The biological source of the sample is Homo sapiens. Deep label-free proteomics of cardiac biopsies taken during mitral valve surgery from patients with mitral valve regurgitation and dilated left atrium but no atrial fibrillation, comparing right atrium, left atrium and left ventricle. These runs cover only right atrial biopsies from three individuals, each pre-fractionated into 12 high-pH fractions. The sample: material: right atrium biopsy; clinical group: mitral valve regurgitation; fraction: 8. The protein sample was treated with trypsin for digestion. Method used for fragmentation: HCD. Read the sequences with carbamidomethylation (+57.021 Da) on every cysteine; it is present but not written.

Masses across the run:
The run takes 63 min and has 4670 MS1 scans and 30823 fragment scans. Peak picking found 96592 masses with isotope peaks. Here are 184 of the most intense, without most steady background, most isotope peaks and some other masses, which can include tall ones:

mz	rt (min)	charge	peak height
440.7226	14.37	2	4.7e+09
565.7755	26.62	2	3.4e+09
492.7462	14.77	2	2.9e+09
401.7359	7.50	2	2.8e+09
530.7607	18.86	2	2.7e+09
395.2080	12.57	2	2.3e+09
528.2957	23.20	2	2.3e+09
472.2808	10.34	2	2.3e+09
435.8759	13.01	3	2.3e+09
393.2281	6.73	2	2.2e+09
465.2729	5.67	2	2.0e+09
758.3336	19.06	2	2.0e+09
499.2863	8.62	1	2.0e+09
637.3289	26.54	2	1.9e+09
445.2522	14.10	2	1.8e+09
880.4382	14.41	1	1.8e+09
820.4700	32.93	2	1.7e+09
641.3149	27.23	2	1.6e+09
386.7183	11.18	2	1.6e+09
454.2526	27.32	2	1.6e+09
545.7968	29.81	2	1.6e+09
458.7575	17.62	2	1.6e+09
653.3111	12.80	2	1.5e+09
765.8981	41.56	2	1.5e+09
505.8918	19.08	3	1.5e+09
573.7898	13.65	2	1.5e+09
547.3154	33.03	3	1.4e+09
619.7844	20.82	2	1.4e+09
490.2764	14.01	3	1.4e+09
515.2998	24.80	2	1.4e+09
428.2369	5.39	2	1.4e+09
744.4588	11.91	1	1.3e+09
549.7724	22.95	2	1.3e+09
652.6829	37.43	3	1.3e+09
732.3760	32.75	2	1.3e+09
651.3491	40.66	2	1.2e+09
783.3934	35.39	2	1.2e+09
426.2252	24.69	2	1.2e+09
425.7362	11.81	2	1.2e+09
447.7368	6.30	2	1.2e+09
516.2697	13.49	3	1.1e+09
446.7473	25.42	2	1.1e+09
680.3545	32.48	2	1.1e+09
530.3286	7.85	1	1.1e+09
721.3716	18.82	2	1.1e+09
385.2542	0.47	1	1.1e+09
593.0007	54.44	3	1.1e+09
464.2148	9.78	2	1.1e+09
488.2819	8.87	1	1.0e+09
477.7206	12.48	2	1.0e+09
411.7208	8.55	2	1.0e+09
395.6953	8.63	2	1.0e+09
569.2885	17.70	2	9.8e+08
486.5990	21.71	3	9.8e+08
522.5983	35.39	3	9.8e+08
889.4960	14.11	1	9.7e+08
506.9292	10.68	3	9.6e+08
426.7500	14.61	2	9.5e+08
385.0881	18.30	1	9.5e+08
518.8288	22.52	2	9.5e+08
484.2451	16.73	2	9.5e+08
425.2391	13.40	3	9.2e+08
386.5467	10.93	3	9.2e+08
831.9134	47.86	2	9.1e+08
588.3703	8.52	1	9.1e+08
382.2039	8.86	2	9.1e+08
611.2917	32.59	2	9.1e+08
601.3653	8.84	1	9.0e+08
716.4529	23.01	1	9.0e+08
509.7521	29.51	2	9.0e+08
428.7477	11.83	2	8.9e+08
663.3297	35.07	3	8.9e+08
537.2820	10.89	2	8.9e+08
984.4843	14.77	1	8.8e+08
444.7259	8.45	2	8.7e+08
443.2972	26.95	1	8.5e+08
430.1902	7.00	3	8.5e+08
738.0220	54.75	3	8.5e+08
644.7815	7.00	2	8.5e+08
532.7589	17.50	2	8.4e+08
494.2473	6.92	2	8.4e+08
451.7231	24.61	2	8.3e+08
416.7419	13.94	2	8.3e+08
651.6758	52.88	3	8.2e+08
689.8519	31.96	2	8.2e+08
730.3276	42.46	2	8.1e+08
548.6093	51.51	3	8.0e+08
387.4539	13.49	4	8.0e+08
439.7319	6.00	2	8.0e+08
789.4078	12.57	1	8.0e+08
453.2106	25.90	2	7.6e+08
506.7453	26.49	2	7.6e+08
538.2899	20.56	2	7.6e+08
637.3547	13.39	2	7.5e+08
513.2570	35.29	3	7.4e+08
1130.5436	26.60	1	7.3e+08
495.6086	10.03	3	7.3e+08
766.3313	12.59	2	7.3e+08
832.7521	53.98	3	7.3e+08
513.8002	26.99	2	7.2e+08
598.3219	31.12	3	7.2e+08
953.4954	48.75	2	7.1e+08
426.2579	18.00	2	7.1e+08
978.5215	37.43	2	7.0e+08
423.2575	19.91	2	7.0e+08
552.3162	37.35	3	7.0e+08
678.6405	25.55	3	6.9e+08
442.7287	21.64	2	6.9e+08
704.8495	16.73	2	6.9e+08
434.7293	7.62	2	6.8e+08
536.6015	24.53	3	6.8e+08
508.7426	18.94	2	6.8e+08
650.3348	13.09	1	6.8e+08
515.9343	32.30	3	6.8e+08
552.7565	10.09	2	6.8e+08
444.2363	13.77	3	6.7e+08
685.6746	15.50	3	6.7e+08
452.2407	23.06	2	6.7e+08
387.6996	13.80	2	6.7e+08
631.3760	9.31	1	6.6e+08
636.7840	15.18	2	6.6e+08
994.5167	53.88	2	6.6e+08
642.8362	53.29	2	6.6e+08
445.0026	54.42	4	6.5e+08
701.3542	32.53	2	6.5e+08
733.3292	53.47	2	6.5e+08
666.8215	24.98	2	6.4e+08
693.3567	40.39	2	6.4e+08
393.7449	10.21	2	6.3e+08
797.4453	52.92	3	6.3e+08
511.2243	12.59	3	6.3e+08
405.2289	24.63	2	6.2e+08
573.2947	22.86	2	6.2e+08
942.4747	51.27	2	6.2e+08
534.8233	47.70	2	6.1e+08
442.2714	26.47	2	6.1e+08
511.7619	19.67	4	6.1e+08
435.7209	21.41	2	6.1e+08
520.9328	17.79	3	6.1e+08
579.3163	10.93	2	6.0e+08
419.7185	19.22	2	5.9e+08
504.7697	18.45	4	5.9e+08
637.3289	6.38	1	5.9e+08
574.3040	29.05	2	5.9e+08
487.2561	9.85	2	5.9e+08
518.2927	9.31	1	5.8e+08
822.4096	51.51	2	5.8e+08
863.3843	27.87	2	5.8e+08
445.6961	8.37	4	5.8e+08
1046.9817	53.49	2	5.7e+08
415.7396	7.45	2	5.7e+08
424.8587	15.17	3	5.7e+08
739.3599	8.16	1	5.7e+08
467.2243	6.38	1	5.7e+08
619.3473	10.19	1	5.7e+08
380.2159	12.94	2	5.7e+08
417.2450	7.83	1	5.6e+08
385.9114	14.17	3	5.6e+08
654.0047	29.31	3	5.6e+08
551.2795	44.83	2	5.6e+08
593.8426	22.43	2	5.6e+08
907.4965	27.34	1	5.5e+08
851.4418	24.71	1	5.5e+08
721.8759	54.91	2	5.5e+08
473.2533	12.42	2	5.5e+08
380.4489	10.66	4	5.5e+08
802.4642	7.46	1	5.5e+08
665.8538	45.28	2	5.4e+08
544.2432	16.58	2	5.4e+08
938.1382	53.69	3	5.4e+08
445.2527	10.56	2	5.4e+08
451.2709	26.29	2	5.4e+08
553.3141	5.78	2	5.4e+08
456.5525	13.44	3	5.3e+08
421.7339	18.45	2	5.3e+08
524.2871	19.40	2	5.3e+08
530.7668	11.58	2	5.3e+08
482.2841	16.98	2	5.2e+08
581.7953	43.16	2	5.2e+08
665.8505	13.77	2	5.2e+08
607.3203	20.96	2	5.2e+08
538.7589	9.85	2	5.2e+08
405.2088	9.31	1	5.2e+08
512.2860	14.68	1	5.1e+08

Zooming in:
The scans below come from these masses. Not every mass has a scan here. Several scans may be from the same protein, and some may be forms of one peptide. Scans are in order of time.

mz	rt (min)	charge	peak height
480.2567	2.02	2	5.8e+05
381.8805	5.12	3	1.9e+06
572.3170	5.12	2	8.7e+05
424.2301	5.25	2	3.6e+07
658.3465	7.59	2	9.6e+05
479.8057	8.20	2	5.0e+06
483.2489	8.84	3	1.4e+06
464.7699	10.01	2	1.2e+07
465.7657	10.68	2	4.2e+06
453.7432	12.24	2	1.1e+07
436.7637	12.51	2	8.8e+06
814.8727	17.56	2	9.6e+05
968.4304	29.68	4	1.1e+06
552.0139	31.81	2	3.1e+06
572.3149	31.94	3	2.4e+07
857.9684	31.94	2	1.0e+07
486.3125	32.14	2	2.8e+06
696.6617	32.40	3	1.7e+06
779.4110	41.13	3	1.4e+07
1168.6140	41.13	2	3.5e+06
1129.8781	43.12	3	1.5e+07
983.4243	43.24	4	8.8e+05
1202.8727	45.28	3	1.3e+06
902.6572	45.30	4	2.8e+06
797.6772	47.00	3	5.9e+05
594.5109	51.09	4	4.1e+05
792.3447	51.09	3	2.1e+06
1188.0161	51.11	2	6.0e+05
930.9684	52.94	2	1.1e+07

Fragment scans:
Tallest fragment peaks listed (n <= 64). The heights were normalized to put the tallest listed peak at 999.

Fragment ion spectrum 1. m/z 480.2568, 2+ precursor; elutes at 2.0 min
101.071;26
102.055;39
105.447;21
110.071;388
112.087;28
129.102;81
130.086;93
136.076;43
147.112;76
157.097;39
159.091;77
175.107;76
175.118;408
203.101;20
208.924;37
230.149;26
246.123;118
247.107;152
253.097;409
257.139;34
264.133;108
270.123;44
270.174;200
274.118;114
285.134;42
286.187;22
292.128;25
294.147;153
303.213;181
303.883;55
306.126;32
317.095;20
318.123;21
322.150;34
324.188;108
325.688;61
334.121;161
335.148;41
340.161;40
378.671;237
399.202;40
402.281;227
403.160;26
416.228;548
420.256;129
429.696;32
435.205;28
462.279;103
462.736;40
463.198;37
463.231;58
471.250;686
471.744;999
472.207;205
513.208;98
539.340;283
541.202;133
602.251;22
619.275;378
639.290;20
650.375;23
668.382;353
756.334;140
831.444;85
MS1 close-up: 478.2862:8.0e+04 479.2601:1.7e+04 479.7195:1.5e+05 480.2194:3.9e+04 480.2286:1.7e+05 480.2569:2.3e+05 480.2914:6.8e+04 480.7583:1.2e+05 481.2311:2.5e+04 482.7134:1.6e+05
Candidates:
1. QYEHVKR: 99%
What each peak is: 101.07 -> a1; 102.06 -> immonium E; 110.07 -> immonium H; 112.09 -> immonium R-NH3; 136.08 -> immonium Y; 175.12 -> y1; 264.13 -> a2; 270.17 -> y4^2; 274.12 -> b2-H2O; 286.19 -> y2-NH3; 292.13 -> b2; 303.21 -> y2; 325.69 -> y5-H2O^2; 402.28 -> y3; 403.16 -> b3-H2O; 416.23 -> y6^2; 471.25 -> p-H2O^2; 471.74 -> p-NH3^2; 539.34 -> y4; 541.20 -> b4-NH3; 639.29 -> b5-H2O; 650.38 -> y5-H2O; 668.38 -> y5; 831.44 -> y6

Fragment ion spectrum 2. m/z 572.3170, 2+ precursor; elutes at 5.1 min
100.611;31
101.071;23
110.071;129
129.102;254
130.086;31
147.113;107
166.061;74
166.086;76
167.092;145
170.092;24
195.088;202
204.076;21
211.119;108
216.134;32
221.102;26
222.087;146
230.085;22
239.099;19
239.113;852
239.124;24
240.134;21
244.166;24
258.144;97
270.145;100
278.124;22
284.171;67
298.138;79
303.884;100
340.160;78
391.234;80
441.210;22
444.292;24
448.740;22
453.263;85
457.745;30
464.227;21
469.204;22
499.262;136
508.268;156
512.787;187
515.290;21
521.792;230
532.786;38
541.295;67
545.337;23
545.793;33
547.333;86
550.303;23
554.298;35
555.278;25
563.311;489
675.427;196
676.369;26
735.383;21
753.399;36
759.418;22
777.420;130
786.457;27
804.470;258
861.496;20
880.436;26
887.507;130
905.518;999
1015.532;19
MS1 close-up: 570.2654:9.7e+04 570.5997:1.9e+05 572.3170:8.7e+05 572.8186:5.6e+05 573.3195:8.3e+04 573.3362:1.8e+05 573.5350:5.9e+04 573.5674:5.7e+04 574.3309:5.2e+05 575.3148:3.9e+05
Candidates:
1. THTEKRPFK: 99%
What each peak is: 110.07 -> immonium H; 129.10 -> y1-H2O; 130.09 -> y1-NH3; 147.11 -> y1; 211.12 -> a2; 221.10 -> b2-H2O; 239.11 -> b2; 240.13 -> internal EK-H2O; 258.14 -> internal EK; 340.16 -> b3; 391.23 -> y3; 441.21 -> a4; 453.26 -> y7^2; 469.20 -> b4; 499.26 -> b8^2; 512.79 -> y8-H2O^2; 515.29 -> internal TEKR; 521.79 -> y8^2; 547.33 -> y4; 563.31 -> p-H2O^2; 675.43 -> y5; 735.38 -> b6-H2O; 753.40 -> b6; 786.46 -> y6-H2O; 804.47 -> y6; 887.51 -> y7-H2O; 905.52 -> y7

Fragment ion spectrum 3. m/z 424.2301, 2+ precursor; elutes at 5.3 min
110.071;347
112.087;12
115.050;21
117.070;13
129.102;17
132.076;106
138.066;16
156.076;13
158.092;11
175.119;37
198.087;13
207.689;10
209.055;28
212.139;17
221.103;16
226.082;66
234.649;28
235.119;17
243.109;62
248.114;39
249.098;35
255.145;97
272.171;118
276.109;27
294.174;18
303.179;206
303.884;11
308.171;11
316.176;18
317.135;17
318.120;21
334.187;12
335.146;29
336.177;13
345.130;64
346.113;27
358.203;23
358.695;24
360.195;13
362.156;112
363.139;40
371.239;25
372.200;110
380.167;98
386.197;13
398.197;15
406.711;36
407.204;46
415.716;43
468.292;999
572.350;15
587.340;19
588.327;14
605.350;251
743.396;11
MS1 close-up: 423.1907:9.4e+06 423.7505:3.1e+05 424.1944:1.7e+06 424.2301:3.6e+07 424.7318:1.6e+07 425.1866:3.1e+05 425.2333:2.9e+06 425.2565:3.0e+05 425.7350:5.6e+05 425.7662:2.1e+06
Candidates:
1. NQHPVPR: 99%
What each peak is: 110.07 -> immonium H; 112.09 -> immonium R-NH3; 158.09 -> y1-NH3; 175.12 -> y1; 226.08 -> b2-NH3; 234.65 -> y4^2; 235.12 -> internal HP; 243.11 -> b2; 255.15 -> y2-NH3; 272.17 -> y2; 303.18 -> y5^2; 334.19 -> internal HPV; 358.70 -> y6-NH3^2; 362.16 -> b3-H2O; 363.14 -> b3-NH3; 371.24 -> y3; 380.17 -> b3; 415.72 -> p-NH3^2; 468.29 -> y4; 588.33 -> y5-NH3; 605.35 -> y5

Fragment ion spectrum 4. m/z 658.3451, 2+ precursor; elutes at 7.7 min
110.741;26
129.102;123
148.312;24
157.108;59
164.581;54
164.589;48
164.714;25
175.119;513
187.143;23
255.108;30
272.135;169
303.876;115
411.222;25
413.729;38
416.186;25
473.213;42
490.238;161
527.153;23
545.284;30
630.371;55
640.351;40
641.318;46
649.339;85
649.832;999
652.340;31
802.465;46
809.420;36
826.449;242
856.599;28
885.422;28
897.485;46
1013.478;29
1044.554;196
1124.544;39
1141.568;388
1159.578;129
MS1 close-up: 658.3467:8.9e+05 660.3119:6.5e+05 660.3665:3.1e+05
Candidates:
1. RDFAPP(ox)GQQKR: 70%
What each peak is: 157.11 -> y1-H2O; 175.12 -> y1; 255.11 -> b2-NH3; 272.14 -> b2; 413.73 -> y7^2; 473.21 -> b4-NH3; 490.24 -> b4; 649.34 -> p-H2O^2; 649.83 -> p-NH3^2; 652.34 -> internal PP(ox)GQQK; 809.42 -> y7-NH3; 826.45 -> y7; 885.42 -> b8; 897.49 -> y8; 1013.48 -> b9; 1044.55 -> y9; 1124.54 -> b10-NH3; 1141.57 -> b10; 1159.58 -> y10

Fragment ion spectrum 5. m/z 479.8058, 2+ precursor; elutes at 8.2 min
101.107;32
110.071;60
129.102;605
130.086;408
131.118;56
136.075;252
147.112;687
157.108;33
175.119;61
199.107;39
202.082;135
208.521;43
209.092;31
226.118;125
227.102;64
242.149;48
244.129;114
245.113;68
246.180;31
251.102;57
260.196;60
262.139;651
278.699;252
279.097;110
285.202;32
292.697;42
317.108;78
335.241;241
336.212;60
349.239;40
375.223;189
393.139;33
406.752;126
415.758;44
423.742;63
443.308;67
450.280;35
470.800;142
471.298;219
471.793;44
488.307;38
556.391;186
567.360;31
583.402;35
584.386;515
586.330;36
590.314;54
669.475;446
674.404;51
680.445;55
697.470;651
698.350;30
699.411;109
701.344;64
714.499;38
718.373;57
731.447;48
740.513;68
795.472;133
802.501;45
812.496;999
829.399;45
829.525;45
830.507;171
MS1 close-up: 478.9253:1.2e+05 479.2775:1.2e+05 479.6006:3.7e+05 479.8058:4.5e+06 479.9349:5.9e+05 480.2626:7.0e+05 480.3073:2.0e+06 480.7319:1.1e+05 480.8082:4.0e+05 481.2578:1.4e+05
Candidates:
1. RKSVLLDK: 99%
What each peak is: 101.11 -> immonium K; 129.10 -> y1-H2O; 130.09 -> y1-NH3; 147.11 -> y1; 244.13 -> y2-H2O; 245.11 -> y2-NH3; 262.14 -> y2; 285.20 -> b2; 292.70 -> b5^2; 349.24 -> b6^2; 375.22 -> y3; 406.75 -> b7^2; 443.31 -> a4; 470.80 -> p-H2O^2; 471.30 -> b4; 488.31 -> y4; 556.39 -> a5; 567.36 -> b5-NH3; 584.39 -> b5; 669.48 -> a6; 674.40 -> y6; 680.45 -> b6-NH3; 697.47 -> b6; 795.47 -> b7-NH3; 802.50 -> y7; 812.50 -> b7

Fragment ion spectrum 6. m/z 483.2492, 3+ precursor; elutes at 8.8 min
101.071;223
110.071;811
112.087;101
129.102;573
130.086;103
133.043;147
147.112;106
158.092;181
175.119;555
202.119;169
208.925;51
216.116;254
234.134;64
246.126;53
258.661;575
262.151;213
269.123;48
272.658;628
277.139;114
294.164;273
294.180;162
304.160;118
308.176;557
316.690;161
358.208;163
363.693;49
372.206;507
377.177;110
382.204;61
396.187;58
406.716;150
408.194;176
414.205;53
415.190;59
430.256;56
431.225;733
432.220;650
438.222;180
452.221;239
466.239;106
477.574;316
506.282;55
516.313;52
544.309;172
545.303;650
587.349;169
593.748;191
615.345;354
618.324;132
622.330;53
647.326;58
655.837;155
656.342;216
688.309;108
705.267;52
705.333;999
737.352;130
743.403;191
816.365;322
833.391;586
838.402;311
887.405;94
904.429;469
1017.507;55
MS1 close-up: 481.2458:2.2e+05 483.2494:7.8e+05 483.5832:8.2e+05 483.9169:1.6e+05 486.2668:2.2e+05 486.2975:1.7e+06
Candidates:
1. HRHLAQCLQER: 99%
What each peak is: 101.07 -> immonium Q; 110.07 -> immonium H; 112.09 -> immonium R-NH3; 133.04 -> immonium C(cam); 158.09 -> y1-NH3; 175.12 -> y1; 216.12 -> b3^2; 272.66 -> b4^2; 277.14 -> b2-NH3; 294.16 -> b2; 304.16 -> y2; 308.18 -> b5^2; 363.69 -> b6-NH3^2; 372.21 -> b6^2; 408.19 -> y6-H2O^2; 415.19 -> y3-NH3; 431.23 -> b3; 432.22 -> y3; 452.22 -> b7^2; 477.57 -> p-NH3^3; 516.31 -> a4; 544.31 -> b4; 545.30 -> y4; 587.35 -> a5; 615.35 -> b5; 647.33 -> y10-NH3^2; 655.84 -> y10^2; 656.34 -> y10^2 M+1; 688.31 -> y5-NH3; 705.33 -> y5; 743.40 -> b6; 816.37 -> y6-NH3; 833.39 -> y6; 887.41 -> y7-NH3; 904.43 -> y7; 1017.51 -> y8

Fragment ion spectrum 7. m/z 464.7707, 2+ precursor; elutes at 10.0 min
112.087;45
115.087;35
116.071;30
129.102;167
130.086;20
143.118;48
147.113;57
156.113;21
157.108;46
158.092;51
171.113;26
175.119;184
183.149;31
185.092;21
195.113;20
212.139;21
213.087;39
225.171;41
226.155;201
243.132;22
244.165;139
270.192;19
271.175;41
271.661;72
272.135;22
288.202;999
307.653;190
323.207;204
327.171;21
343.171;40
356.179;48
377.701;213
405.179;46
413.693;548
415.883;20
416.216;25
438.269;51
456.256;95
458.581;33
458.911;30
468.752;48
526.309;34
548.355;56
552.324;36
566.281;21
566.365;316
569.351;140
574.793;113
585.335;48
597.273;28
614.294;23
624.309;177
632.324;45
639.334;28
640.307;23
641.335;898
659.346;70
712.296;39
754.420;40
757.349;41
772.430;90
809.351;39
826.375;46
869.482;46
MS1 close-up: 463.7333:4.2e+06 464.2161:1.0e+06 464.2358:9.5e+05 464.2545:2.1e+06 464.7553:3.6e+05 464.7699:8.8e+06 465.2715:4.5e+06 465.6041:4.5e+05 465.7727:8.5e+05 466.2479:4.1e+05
Candidates:
1. RIAGQDLR: 99%
What each peak is: 112.09 -> immonium R-NH3; 157.11 -> y1-H2O; 158.09 -> y1-NH3; 175.12 -> y1; 270.19 -> b2; 271.18 -> y2-NH3; 288.20 -> y2; 456.26 -> p-NH3^2; 526.31 -> b5; 624.31 -> b6-NH3; 641.34 -> b6; 659.35 -> y6; 754.42 -> b7; 772.43 -> y7

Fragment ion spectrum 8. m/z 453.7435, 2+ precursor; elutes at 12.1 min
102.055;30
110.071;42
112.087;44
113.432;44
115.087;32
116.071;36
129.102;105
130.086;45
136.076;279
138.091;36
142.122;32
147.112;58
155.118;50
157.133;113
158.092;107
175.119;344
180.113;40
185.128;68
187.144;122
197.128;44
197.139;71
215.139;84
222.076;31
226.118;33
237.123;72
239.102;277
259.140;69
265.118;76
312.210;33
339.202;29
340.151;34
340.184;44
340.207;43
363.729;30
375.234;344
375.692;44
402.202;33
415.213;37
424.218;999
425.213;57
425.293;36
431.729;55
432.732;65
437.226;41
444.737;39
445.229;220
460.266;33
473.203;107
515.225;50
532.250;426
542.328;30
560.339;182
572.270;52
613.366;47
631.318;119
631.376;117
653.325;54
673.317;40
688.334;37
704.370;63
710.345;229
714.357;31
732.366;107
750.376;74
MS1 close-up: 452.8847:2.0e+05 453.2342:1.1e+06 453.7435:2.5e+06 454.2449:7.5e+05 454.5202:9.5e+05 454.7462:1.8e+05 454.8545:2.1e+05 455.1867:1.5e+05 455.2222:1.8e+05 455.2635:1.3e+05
Candidates:
1. IW(kyn)NNVTR: 70%
What each peak is: 112.09 -> immonium R-NH3; 158.09 -> y1-NH3; 175.12 -> y1; 259.14 -> y2-NH3; 375.23 -> y3; 444.74 -> p-H2O^2; 445.23 -> p-NH3^2; 515.23 -> b4-NH3; 532.25 -> b4; 631.32 -> b5; 704.37 -> a6; 714.36 -> b6-H2O; 732.37 -> b6

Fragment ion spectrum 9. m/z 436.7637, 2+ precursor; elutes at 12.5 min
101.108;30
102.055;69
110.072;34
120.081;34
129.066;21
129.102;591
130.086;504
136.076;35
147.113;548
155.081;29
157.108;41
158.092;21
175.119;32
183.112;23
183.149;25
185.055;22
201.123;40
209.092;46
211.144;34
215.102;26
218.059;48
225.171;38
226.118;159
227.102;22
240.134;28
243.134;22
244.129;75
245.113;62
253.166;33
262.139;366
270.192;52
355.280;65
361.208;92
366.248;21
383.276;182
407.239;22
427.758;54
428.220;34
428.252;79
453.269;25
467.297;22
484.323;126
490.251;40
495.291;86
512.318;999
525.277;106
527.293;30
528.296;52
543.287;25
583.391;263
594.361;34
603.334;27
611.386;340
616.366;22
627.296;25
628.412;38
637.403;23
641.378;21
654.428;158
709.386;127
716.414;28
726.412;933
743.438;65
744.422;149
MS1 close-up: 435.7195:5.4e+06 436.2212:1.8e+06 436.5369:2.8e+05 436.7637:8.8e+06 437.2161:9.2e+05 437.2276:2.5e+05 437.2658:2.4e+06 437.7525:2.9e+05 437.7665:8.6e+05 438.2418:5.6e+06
Candidates:
1. RLIEVDK: 99%
What each peak is: 101.11 -> immonium K; 102.06 -> immonium E; 129.10 -> y1-H2O; 130.09 -> y1-NH3; 147.11 -> y1; 215.10 -> internal VD; 243.13 -> internal IE; 244.13 -> y2-H2O; 245.11 -> y2-NH3; 253.17 -> b2-NH3; 262.14 -> y2; 270.19 -> b2; 355.28 -> a3; 361.21 -> y3; 366.25 -> b3-NH3; 383.28 -> b3; 427.76 -> p-H2O^2; 428.25 -> p-NH3^2; 484.32 -> a4; 490.25 -> y4; 495.29 -> b4-NH3; 512.32 -> b4; 583.39 -> a5; 594.36 -> b5-NH3; 603.33 -> y5; 611.39 -> b5; 709.39 -> b6-NH3; 716.41 -> y6; 726.41 -> b6

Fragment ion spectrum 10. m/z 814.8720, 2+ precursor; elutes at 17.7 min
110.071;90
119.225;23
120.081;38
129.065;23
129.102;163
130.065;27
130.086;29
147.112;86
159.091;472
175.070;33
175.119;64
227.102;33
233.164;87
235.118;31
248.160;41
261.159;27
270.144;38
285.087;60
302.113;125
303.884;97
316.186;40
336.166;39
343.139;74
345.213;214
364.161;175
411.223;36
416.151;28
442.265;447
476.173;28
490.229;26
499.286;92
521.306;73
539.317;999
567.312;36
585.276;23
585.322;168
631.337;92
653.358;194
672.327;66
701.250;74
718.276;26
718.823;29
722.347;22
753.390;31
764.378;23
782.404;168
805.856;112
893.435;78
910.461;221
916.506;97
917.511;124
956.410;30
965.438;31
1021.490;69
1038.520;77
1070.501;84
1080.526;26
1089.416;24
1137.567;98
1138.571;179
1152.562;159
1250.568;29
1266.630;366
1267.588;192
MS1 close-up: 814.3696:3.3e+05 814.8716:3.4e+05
Candidates:
1. SSWDNQQENPPPTK picked at isotope +1: 99%
What each peak is: 129.10 -> y1-H2O; 130.09 -> y1-NH3; 147.11 -> y1; 159.09 -> immonium W; 175.07 -> b2; 248.16 -> y2; 302.11 -> internal WD; 343.14 -> b3-H2O; 345.21 -> y3; 442.27 -> y4; 476.17 -> b4; 521.31 -> y5-H2O; 539.32 -> y5; 653.36 -> y6; 701.25 -> b6-NH3; 718.28 -> b6; 718.82 -> y12-NH3^2; 782.40 -> y7; 805.86 -> p-NH3^2; 893.44 -> y8-NH3; 910.46 -> y8; 1021.49 -> y9-NH3; 1038.52 -> y9; 1089.42 -> b9; 1152.56 -> y10; 1250.57 -> y11-NH3; 1267.59 -> y11

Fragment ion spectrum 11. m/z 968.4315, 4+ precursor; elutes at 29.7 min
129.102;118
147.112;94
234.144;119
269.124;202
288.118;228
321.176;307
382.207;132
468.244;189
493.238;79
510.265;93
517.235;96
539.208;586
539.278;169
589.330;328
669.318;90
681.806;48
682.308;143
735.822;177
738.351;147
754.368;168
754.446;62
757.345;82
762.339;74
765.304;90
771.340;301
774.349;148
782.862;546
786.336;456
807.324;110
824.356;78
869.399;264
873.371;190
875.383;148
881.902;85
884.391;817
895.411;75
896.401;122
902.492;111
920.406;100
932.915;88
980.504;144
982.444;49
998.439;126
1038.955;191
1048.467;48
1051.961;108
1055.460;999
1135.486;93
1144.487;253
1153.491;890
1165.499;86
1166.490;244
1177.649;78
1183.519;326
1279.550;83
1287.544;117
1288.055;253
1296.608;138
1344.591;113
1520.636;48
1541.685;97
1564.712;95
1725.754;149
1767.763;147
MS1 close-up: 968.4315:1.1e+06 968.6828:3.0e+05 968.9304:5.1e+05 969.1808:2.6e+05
Candidates:
1. EGSRSPGDSPGGKEEAPEPPDGGDPGNLQGEDSQAFSSK picked at isotope +1: 99%
What each peak is: 129.10 -> y1-H2O; 147.11 -> y1; 234.14 -> y2; 269.12 -> internal PGN; 321.18 -> y3; 382.21 -> internal PGNL; 468.24 -> y4; 510.27 -> internal PGNLQ; 517.24 -> b5; 539.21 -> internal PPDGGD; 539.28 -> y5; 735.82 -> b15^2; 754.37 -> y7; 762.34 -> b16-H2O^2; 771.34 -> b16^2; 774.35 -> y15-NH3^2; 782.86 -> y15^2; 786.34 -> b8; 869.40 -> y8; 873.37 -> b9; 875.38 -> b18-H2O^2; 884.39 -> b18^2; 896.40 -> b28^3; 932.92 -> b19^2; 998.44 -> y9; 1038.96 -> b21^2; 1051.96 -> y21^2; 1055.46 -> y10; 1144.49 -> b24-H2O^2; 1153.49 -> b24^2; 1165.50 -> y11-H2O; 1166.49 -> y11-NH3; 1183.52 -> y11; 1287.54 -> b27^2; 1288.06 -> b27^2 M+1; 1296.61 -> y12; 1541.69 -> b16; 1564.71 -> y15; 1767.76 -> b18

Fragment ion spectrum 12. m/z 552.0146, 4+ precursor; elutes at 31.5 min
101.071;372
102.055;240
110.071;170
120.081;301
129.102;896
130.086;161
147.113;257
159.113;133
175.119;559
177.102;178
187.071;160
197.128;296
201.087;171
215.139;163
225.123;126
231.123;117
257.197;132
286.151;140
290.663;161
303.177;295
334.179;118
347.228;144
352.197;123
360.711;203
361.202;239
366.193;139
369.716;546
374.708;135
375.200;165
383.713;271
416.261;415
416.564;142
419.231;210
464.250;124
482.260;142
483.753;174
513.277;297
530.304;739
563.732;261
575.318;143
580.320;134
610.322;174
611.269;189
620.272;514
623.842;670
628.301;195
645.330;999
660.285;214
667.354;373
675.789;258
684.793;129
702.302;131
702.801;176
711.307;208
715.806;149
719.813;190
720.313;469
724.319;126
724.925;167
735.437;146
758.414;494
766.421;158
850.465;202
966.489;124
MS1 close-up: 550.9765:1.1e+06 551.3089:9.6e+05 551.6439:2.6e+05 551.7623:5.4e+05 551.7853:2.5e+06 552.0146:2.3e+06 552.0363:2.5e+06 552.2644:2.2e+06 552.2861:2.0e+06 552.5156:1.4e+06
Candidates: unknown

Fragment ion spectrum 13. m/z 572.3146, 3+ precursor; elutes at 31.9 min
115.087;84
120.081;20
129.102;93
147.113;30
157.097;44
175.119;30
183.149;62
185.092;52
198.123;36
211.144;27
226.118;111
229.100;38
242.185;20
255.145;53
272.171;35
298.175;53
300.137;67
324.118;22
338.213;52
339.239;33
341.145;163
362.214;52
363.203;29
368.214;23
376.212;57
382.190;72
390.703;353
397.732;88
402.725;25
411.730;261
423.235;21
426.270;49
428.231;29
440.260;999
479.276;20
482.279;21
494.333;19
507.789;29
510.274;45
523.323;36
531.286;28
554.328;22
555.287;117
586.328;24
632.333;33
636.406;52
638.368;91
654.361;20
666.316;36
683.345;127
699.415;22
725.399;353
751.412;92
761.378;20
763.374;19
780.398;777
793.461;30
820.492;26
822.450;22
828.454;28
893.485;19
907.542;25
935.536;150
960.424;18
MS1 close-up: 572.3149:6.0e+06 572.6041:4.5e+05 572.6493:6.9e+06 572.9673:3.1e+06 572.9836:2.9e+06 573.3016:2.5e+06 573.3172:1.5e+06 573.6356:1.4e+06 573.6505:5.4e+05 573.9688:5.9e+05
Candidates:
1. SPLKPMAPIPQDPAPR: 99%
What each peak is: 157.10 -> a2; 175.12 -> y1; 183.15 -> internal PL-CO; 185.09 -> b2; 198.12 -> internal PQ-CO; 211.14 -> internal PL; 226.12 -> internal PQ; 229.10 -> internal PM; 242.19 -> internal LK; 255.15 -> y2-NH3; 272.17 -> y2; 298.18 -> b3; 300.14 -> internal PMA; 339.24 -> internal PLK; 341.15 -> internal PQD; 363.20 -> b7^2; 382.19 -> y7-NH3^2; 390.70 -> y7^2; 402.73 -> b8-H2O^2; 411.73 -> b8^2; 423.24 -> y4-NH3; 426.27 -> b4; 428.23 -> internal KPMA; 440.26 -> y4; 507.79 -> b10-H2O^2; 510.27 -> internal PMAPI; 523.32 -> b5; 531.29 -> y10^2; 555.29 -> y5; 638.37 -> internal PLKPMA; 654.36 -> b6; 666.32 -> y6-NH3; 683.35 -> y6; 725.40 -> b7; 763.37 -> y7-NH3; 780.40 -> y7; 822.45 -> b8; 893.49 -> y8; 907.54 -> a9; 935.54 -> b9
Probable co-eluting peptide: TRLQSLEQETGDIAR, 3+, precursor 572.97. Ions: 586.33 -> b5; 632.33 -> y6; 699.42 -> b6; 761.38 -> y7; 828.45 -> b7

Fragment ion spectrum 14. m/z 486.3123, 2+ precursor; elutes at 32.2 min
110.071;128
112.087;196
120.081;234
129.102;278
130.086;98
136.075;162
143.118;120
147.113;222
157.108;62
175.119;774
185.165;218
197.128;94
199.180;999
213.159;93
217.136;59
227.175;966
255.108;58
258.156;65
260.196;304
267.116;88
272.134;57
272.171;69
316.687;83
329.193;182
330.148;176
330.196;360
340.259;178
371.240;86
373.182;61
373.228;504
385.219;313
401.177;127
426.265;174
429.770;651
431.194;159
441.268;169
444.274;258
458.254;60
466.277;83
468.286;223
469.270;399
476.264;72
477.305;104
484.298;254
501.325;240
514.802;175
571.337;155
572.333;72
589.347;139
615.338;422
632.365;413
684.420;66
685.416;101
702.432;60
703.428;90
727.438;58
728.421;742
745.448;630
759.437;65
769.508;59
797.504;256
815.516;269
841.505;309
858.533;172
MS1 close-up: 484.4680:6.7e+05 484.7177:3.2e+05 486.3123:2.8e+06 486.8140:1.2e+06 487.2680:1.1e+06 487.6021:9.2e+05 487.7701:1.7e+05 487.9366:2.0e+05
Candidates:
1. ILLMGLRR: 98%
What each peak is: 112.09 -> immonium R-NH3; 157.11 -> y1-H2O; 175.12 -> y1; 199.18 -> a2; 227.18 -> b2; 316.69 -> y5^2; 340.26 -> b3; 373.23 -> y6^2; 429.77 -> y7^2; 458.25 -> internal MGLR; 477.31 -> p-H2O^2; 484.30 -> y4-NH3; 501.33 -> y4; 615.34 -> y5-NH3; 632.37 -> y5; 728.42 -> y6-NH3; 745.45 -> y6; 769.51 -> a7; 797.50 -> b7; 841.51 -> y7-NH3; 858.53 -> y7

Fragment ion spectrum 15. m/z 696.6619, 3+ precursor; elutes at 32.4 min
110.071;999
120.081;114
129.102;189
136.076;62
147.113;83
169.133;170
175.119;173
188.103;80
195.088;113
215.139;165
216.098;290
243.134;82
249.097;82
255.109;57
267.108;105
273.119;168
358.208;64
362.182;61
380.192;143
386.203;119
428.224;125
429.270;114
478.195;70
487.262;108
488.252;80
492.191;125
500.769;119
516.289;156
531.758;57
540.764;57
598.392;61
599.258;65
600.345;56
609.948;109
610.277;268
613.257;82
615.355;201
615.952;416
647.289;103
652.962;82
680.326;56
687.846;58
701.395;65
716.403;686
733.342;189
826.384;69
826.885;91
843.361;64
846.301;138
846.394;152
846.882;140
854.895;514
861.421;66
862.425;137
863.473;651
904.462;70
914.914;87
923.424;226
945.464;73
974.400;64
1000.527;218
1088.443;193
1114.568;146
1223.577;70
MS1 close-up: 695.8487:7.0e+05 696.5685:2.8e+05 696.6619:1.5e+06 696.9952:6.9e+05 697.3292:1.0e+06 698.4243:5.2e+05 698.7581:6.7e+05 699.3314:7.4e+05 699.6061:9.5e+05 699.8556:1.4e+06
Candidates:
1. IEHGYENMNHFTVNLNR: 99%
What each peak is: 110.07 -> immonium H; 120.08 -> immonium F; 136.08 -> immonium Y; 175.12 -> y1; 195.09 -> internal HG; 215.14 -> a2; 243.13 -> b2; 249.10 -> internal EH-H2O; 267.11 -> internal EH; 362.18 -> b3-H2O; 380.19 -> b3; 500.77 -> y8^2; 516.29 -> y4; 613.26 -> b10^2; 615.36 -> y5; 615.95 -> y15^3; 680.33 -> y11^2; 716.40 -> y6; 826.38 -> y13^2; 826.89 -> y13^2 M+1; 843.36 -> b7; 854.90 -> y14^2; 863.47 -> y7; 914.91 -> y15-NH3^2; 923.42 -> y15^2; 974.40 -> b8; 1000.53 -> y8; 1088.44 -> b9; 1114.57 -> y9

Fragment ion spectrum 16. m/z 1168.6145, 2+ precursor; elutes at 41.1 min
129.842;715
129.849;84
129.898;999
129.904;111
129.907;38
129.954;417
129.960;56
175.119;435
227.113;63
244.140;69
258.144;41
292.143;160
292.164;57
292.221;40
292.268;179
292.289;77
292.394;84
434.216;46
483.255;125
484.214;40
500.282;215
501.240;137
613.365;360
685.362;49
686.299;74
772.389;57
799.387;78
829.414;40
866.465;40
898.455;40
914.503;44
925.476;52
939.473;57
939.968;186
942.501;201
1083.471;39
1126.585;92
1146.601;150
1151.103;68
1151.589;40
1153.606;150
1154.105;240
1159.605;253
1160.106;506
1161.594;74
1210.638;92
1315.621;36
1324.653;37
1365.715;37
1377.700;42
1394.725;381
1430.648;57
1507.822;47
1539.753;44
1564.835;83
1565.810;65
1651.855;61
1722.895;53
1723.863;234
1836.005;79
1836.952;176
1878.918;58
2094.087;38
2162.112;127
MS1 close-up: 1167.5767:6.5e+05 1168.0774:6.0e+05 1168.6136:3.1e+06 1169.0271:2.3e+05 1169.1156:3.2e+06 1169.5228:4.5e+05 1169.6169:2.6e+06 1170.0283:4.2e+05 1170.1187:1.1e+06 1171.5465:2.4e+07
Candidates:
1. SRQELASGLPSPAATQELPVER: 99%
What each peak is: 175.12 -> y1; 227.11 -> b2-NH3; 244.14 -> b2; 258.14 -> internal SGL; 483.26 -> y4-NH3; 484.21 -> b4-NH3; 500.28 -> y4; 501.24 -> b4; 613.37 -> y5; 685.36 -> b6; 772.39 -> b7; 829.41 -> b8; 914.50 -> a9; 925.48 -> b9-NH3; 942.50 -> b9; 1126.59 -> b11; 1159.61 -> p-H2O^2; 1160.11 -> p-NH3^2; 1210.64 -> y11; 1365.72 -> b14; 1377.70 -> y13-NH3; 1394.73 -> y13; 1507.82 -> y14; 1564.84 -> y15; 1651.86 -> y16; 1722.90 -> y17; 1723.86 -> b17; 1836.01 -> y18; 1836.95 -> b18; 2162.11 -> b21
Probable co-eluting peptide: GFMTNGADIDECKVIHDVCR, 2+, precursor 1169.03. Ions: 434.22 -> y3; 686.30 -> y5; 799.39 -> y6; 898.46 -> y7; 1315.62 -> y10; 1430.65 -> y11

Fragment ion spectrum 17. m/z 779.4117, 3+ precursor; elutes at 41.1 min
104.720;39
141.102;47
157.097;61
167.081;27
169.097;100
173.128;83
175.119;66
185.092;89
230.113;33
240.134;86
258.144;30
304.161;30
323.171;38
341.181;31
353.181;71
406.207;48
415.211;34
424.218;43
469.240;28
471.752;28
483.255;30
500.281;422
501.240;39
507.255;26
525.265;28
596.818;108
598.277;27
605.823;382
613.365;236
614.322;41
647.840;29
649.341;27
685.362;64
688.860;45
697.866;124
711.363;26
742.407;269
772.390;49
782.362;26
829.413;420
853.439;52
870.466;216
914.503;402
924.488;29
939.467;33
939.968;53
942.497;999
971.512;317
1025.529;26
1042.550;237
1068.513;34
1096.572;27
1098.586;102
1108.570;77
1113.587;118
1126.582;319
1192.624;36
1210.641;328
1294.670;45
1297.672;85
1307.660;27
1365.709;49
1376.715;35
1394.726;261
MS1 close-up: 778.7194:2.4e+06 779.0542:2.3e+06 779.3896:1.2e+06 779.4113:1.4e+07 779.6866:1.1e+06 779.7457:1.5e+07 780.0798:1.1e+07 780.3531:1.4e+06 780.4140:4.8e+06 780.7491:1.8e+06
Same neutral mass as scan 16, in a different charge state and at about the same time. The peaks in common include that scan's b9, b11, b14, y1, y4, y5, y11 and y13.
Candidates:
1. SRQELASGLPSPAATQELPVER: 99%
What each peak is: 141.10 -> internal PA-CO; 157.10 -> internal PS-CO; 167.08 -> internal PS-H2O; 169.10 -> internal PA; 175.12 -> y1; 185.09 -> internal PS; 230.11 -> internal TQ; 240.13 -> internal PAA; 258.14 -> internal SGL; 304.16 -> y2; 341.18 -> internal PAAT; 353.18 -> internal PSPA; 406.21 -> b8-H2O^2; 415.21 -> b8^2; 424.22 -> internal PSPAA; 469.24 -> internal PAATQ; 471.75 -> b9^2; 483.26 -> y4-NH3; 500.28 -> y4; 501.24 -> b4; 525.27 -> internal PSPAAT; 596.82 -> y11-H2O^2; 598.28 -> internal PAATQE; 605.82 -> y11^2; 613.37 -> y5; 614.32 -> b5; 647.84 -> b13^2; 649.34 -> y12^2; 685.36 -> b6; 688.86 -> y13-H2O^2; 697.87 -> y13^2; 742.41 -> y6; 772.39 -> b7; 829.41 -> b8; 853.44 -> y7-NH3; 870.47 -> y7; 914.50 -> a9; 924.49 -> b9-H2O; 942.50 -> b9; 971.51 -> y8; 1025.53 -> y9-NH3; 1042.55 -> y9; 1098.59 -> a11; 1108.57 -> b11-H2O; 1113.59 -> y10; 1126.58 -> b11; 1192.62 -> y11-H2O; 1210.64 -> y11; 1294.67 -> b13; 1297.67 -> y12; 1365.71 -> b14; 1376.72 -> y13-H2O; 1394.73 -> y13

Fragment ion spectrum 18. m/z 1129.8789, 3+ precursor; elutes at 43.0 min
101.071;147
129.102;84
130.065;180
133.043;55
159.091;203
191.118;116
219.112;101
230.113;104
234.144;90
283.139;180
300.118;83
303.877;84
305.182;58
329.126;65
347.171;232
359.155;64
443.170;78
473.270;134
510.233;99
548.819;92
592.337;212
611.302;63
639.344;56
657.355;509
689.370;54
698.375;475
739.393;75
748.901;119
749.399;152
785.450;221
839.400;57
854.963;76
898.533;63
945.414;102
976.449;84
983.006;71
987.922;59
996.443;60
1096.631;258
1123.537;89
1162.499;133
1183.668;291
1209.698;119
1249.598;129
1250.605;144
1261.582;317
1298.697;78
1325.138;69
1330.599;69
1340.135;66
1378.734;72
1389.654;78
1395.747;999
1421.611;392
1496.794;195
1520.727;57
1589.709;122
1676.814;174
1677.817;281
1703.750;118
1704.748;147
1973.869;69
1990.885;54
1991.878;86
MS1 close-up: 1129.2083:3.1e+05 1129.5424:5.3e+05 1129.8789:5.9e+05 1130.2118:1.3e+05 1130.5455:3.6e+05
Candidates: unassigned

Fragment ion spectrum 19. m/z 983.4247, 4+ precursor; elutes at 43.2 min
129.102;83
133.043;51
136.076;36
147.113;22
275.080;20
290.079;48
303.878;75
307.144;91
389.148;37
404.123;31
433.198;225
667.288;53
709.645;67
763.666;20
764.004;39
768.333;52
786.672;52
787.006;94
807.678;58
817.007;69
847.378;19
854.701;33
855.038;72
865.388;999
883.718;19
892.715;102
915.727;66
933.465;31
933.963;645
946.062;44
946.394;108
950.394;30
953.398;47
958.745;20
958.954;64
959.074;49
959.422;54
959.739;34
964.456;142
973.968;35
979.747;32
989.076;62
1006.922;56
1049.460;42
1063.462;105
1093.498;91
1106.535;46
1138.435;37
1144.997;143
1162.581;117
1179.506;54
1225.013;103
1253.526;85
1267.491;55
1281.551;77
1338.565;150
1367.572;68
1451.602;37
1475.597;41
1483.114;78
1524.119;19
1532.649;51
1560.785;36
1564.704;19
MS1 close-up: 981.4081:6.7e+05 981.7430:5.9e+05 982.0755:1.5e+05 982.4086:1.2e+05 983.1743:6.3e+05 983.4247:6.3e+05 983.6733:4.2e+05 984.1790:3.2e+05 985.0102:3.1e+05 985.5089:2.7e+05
Candidates:
1. KSDQPMCEEHEEERINIYCLNCEVPTCSLCK picked at isotope +2: 90%
What each peak is: 129.10 -> y1-H2O; 133.04 -> immonium C(cam); 136.08 -> immonium Y; 147.11 -> y1; 275.08 -> internal NC; 290.08 -> internal CE; 307.14 -> y2; 389.15 -> internal CEV; 404.12 -> internal NCE; 433.20 -> y7^2; 667.29 -> y5; 763.67 -> b18^3; 764.00 -> b18^3 M+1; 768.33 -> y6; 817.01 -> b19^3; 847.38 -> y7-H2O; 854.70 -> b20^3; 855.04 -> b20^3 M+1; 865.39 -> y7; 892.72 -> b21^3; 946.06 -> b22^3; 946.39 -> b22^3 M+1; 964.46 -> y8; 989.08 -> b23^3; 1006.92 -> b16^2; 1063.46 -> b17^2; 1093.50 -> y9; 1145.00 -> b18^2; 1225.01 -> b19^2; 1253.53 -> y10; 1281.55 -> b20^2; 1338.57 -> b21^2; 1367.57 -> y11; 1483.11 -> b23^2; 1524.12 -> b24-NH3^2; 1532.65 -> b24^2

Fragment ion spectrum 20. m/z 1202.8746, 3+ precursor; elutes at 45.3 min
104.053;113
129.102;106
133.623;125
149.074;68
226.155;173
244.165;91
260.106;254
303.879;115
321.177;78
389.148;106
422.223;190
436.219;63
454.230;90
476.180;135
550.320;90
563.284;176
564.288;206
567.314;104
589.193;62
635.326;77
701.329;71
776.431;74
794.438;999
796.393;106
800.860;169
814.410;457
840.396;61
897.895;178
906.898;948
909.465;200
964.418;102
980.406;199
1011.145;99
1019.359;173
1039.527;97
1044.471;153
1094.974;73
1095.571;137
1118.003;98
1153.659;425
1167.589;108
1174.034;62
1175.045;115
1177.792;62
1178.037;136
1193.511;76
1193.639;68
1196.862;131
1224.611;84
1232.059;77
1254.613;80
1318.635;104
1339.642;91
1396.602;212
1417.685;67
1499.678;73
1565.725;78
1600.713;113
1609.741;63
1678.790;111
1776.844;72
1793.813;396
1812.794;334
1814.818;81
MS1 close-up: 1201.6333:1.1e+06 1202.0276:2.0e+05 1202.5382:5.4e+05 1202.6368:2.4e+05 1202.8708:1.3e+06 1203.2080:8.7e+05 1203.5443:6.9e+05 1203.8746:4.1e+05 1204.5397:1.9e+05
Candidates:
1. MQESPKLPQQSYNFDPDTCDESVDPFKTSSK picked at isotope +1: 99%
What each peak is: 104.05 -> immonium M; 129.10 -> y1-H2O; 226.16 -> internal PK; 260.11 -> b2; 321.18 -> y3; 389.15 -> b3; 422.22 -> y4; 476.18 -> b4; 550.32 -> y5; 589.19 -> internal PDTCD; 701.33 -> b6; 776.43 -> y7-H2O; 794.44 -> y7; 796.39 -> b7-H2O; 800.86 -> y14^2; 814.41 -> b7; 897.90 -> y16-H2O^2; 906.90 -> y16^2; 909.47 -> y8; 964.42 -> y17^2; 1039.53 -> b9; 1094.97 -> y19^2; 1095.57 -> y10; 1167.59 -> b10; 1196.86 -> p-NH3^3; 1224.61 -> y11; 1254.61 -> b11; 1339.64 -> y12; 1396.60 -> y24^2; 1417.69 -> b12; 1499.68 -> y13; 1565.73 -> y27^2; 1600.71 -> y14; 1678.79 -> b14; 1793.81 -> b15; 1812.79 -> y16

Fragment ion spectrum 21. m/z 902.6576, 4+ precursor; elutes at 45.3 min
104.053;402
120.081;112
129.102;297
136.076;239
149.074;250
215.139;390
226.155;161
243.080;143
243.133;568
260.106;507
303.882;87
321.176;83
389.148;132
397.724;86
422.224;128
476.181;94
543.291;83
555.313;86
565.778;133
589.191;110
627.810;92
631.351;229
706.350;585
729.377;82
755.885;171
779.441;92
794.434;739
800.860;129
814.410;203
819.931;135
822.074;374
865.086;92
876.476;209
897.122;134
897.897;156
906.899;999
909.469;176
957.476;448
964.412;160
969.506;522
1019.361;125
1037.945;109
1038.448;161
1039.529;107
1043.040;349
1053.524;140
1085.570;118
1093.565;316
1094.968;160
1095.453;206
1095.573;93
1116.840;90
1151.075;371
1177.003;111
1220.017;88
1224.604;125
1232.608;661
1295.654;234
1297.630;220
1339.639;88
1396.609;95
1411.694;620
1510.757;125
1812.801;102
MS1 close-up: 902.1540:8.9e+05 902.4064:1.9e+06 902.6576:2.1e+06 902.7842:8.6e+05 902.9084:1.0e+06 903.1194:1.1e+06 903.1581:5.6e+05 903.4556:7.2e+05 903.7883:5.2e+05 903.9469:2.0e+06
Candidates:
1. MQESPKLPQQSYNFDPDTCDESVDPFKTSSK picked at isotope +2: 99%
What each peak is: 104.05 -> immonium M; 120.08 -> immonium F; 129.10 -> y1-H2O; 136.08 -> immonium Y; 243.08 -> b2-NH3; 260.11 -> b2; 321.18 -> y3; 389.15 -> b3; 397.72 -> y7^2; 422.22 -> y4; 476.18 -> b4; 589.19 -> internal PDTCD; 627.81 -> b11^2; 794.43 -> y7; 800.86 -> y14^2; 814.41 -> b7; 897.90 -> p-NH3^4; 906.90 -> y16^2; 909.47 -> y8; 964.41 -> y17^2; 1037.95 -> y18^2; 1038.45 -> y18^2 M+1; 1039.53 -> b9; 1094.97 -> y19^2; 1095.57 -> y10; 1220.02 -> y21^2; 1224.60 -> y11; 1339.64 -> y12; 1396.61 -> y24^2; 1812.80 -> y16

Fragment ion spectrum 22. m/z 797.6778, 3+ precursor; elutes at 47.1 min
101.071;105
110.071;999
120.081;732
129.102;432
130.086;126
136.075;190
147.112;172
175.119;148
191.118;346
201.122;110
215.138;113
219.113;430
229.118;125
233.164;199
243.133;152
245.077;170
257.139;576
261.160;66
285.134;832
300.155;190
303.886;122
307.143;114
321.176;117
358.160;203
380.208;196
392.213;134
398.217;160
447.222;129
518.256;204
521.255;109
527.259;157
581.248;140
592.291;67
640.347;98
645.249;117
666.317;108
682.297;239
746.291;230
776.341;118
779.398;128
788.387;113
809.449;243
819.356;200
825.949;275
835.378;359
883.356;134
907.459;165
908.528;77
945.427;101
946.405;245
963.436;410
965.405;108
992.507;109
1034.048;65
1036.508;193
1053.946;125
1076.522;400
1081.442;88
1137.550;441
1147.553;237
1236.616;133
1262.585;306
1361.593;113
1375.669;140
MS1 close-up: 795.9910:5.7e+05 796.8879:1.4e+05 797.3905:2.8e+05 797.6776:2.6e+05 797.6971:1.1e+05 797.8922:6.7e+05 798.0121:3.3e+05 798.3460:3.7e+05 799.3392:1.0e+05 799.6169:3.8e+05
Candidates:
1. HFIEITDDQFDFHTYCM(ox)R: 99%
What each peak is: 101.07 -> immonium Q; 110.07 -> immonium H; 120.08 -> immonium F; 136.08 -> immonium Y; 175.12 -> y1; 257.14 -> a2; 285.13 -> b2; 380.21 -> b3-H2O; 398.22 -> b3; 527.26 -> b4; 581.25 -> y4-CH4SO; 640.35 -> b5; 645.25 -> y4; 682.30 -> y5-CH4SO; 746.29 -> y5; 776.34 -> p-CH4SO^3; 819.36 -> y6-CH4SO; 883.36 -> y6; 946.41 -> b15-H2O^2; 1053.95 -> y16^2; 1361.59 -> b11

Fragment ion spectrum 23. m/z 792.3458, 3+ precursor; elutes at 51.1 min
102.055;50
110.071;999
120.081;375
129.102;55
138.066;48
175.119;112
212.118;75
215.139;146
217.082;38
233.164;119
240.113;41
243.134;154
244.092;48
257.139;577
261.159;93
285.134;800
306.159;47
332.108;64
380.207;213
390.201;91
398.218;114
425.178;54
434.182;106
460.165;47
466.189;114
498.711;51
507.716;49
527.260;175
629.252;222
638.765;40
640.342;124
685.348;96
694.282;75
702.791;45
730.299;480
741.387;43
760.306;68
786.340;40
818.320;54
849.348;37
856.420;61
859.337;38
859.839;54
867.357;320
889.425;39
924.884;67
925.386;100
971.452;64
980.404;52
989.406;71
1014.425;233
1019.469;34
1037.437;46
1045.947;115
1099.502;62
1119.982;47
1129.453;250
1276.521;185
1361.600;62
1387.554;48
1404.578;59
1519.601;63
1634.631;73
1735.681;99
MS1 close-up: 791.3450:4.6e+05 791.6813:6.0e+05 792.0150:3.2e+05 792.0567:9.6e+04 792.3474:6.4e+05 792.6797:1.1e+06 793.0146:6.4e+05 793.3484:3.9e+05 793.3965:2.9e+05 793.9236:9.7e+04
Relative to scan 22, the neutral mass is about 16.00 Da lighter. Recurring here: that scan's b2, b3, b4, b5, b11 and y1. Shifted by that mass, divided by the ion's charge: scan 22's y4 to 629.25, y5 to 730.30, y6 to 867.36, y16^2 to 1045.95.
Candidates:
1. HFIEITDDQFDFHTYCMR: 99%
What each peak is: 102.06 -> immonium E; 110.07 -> immonium H; 120.08 -> immonium F; 175.12 -> y1; 215.14 -> internal IT; 217.08 -> internal TD; 233.16 -> internal FI-CO; 243.13 -> internal IE; 244.09 -> internal DQ; 257.14 -> a2; 261.16 -> internal FI; 285.13 -> b2; 306.16 -> y2; 332.11 -> internal TDD; 380.21 -> b3-H2O; 390.20 -> internal FIE; 398.22 -> b3; 425.18 -> y6-H2O^2; 434.18 -> y6^2; 460.17 -> internal TDDQ; 466.19 -> y3; 498.71 -> y7-H2O^2; 507.72 -> y7^2; 527.26 -> b4; 629.25 -> y4; 638.77 -> y9^2; 640.34 -> b5; 694.28 -> y10-NH3^2; 702.79 -> y10^2; 730.30 -> y5; 741.39 -> b6; 760.31 -> y11^2; 786.34 -> p-H2O^3; 849.35 -> y6-H2O; 856.42 -> b7; 859.34 -> y13-H2O^2; 859.84 -> y13-H2O^2 M+1; 867.36 -> y6; 924.88 -> y14^2; 925.39 -> y14^2 M+1; 971.45 -> b8; 980.40 -> y15-H2O^2; 989.41 -> y15^2; 1014.43 -> y7; 1037.44 -> y16-NH3^2; 1045.95 -> y16^2; 1099.50 -> b9; 1129.45 -> y8; 1276.52 -> y9; 1361.60 -> b11; 1387.55 -> y10-NH3; 1404.58 -> y10; 1519.60 -> y11; 1634.63 -> y12; 1735.68 -> y13

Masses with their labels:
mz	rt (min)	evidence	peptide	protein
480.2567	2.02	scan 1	QYEHVKR	SLK
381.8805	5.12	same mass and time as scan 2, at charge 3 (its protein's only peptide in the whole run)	THTEKRPFK	IGSF1 (rests on one peptide)
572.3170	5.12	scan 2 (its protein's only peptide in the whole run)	THTEKRPFK	IGSF1 (rests on one peptide)
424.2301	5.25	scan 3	NQHPVPR	TACC2
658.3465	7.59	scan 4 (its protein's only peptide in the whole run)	RDFAPP(ox)GQQKR (uncertain)	TMEM109, if the peptide is right (rests on one peptide)
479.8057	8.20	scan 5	RKSVLLDK	COL6A3
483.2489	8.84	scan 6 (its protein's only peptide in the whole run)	HRHLAQCLQER	GHDC (rests on one peptide)
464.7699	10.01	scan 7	RIAGQDLR	LRRC40
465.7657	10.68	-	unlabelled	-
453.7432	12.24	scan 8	IW(kyn)NNVTR (uncertain)	VARS1, if the peptide is right
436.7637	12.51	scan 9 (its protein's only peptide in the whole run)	RLIEVDK	BCAT2 (rests on one peptide)
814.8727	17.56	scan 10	SSWDNQQENPPPTK picked at isotope +1	TACC2
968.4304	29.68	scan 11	EGSRSPGDSPGGKEEAPEPPDGGDPGNLQGEDSQAFSSK picked at isotope +1	TACC2
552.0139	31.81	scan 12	unlabelled	-
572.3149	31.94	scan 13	SPLKPMAPIPQDPAPR	TACC2
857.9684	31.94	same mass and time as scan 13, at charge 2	SPLKPMAPIPQDPAPR	TACC2
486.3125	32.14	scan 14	ILLMGLRR	RRAGC (or a close relative)
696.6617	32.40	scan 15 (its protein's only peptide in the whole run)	IEHGYENMNHFTVNLNR	TRIM55 (rests on one peptide)
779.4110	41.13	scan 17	SRQELASGLPSPAATQELPVER	TACC2
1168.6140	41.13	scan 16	SRQELASGLPSPAATQELPVER	TACC2
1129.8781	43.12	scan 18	unlabelled	-
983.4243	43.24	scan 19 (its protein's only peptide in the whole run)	KSDQPMCEEHEEERINIYCLNCEVPTCSLCK picked at isotope +2	TRIM55 (rests on one peptide)
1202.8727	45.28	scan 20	MQESPKLPQQSYNFDPDTCDESVDPFKTSSK picked at isotope +1	TACC2
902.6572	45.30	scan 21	MQESPKLPQQSYNFDPDTCDESVDPFKTSSK picked at isotope +2	TACC2
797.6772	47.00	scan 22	HFIEITDDQFDFHTYCM(ox)R	NAA15
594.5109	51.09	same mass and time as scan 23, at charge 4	HFIEITDDQFDFHTYCMR	NAA15
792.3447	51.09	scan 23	HFIEITDDQFDFHTYCMR	NAA15
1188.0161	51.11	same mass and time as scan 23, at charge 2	HFIEITDDQFDFHTYCMR	NAA15
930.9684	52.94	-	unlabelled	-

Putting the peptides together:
- Scans 3, 10, 11, 13, 16, 17, 20 and 21: 6 peptides of Transforming acidic coiled-coil-containing protein 2 (TACC2, O95359). These scans cover residues 269-284, 567-605, 1552-1573, 2274-2287, 2356-2386 and 2591-2597 of its 2948 residues.
- Scans 15 and 19: 2 peptides of Tripartite motif-containing protein 55 (TRIM55, Q9BYV6). These scans cover residues 118-148 and 300-316 of its 548 residues.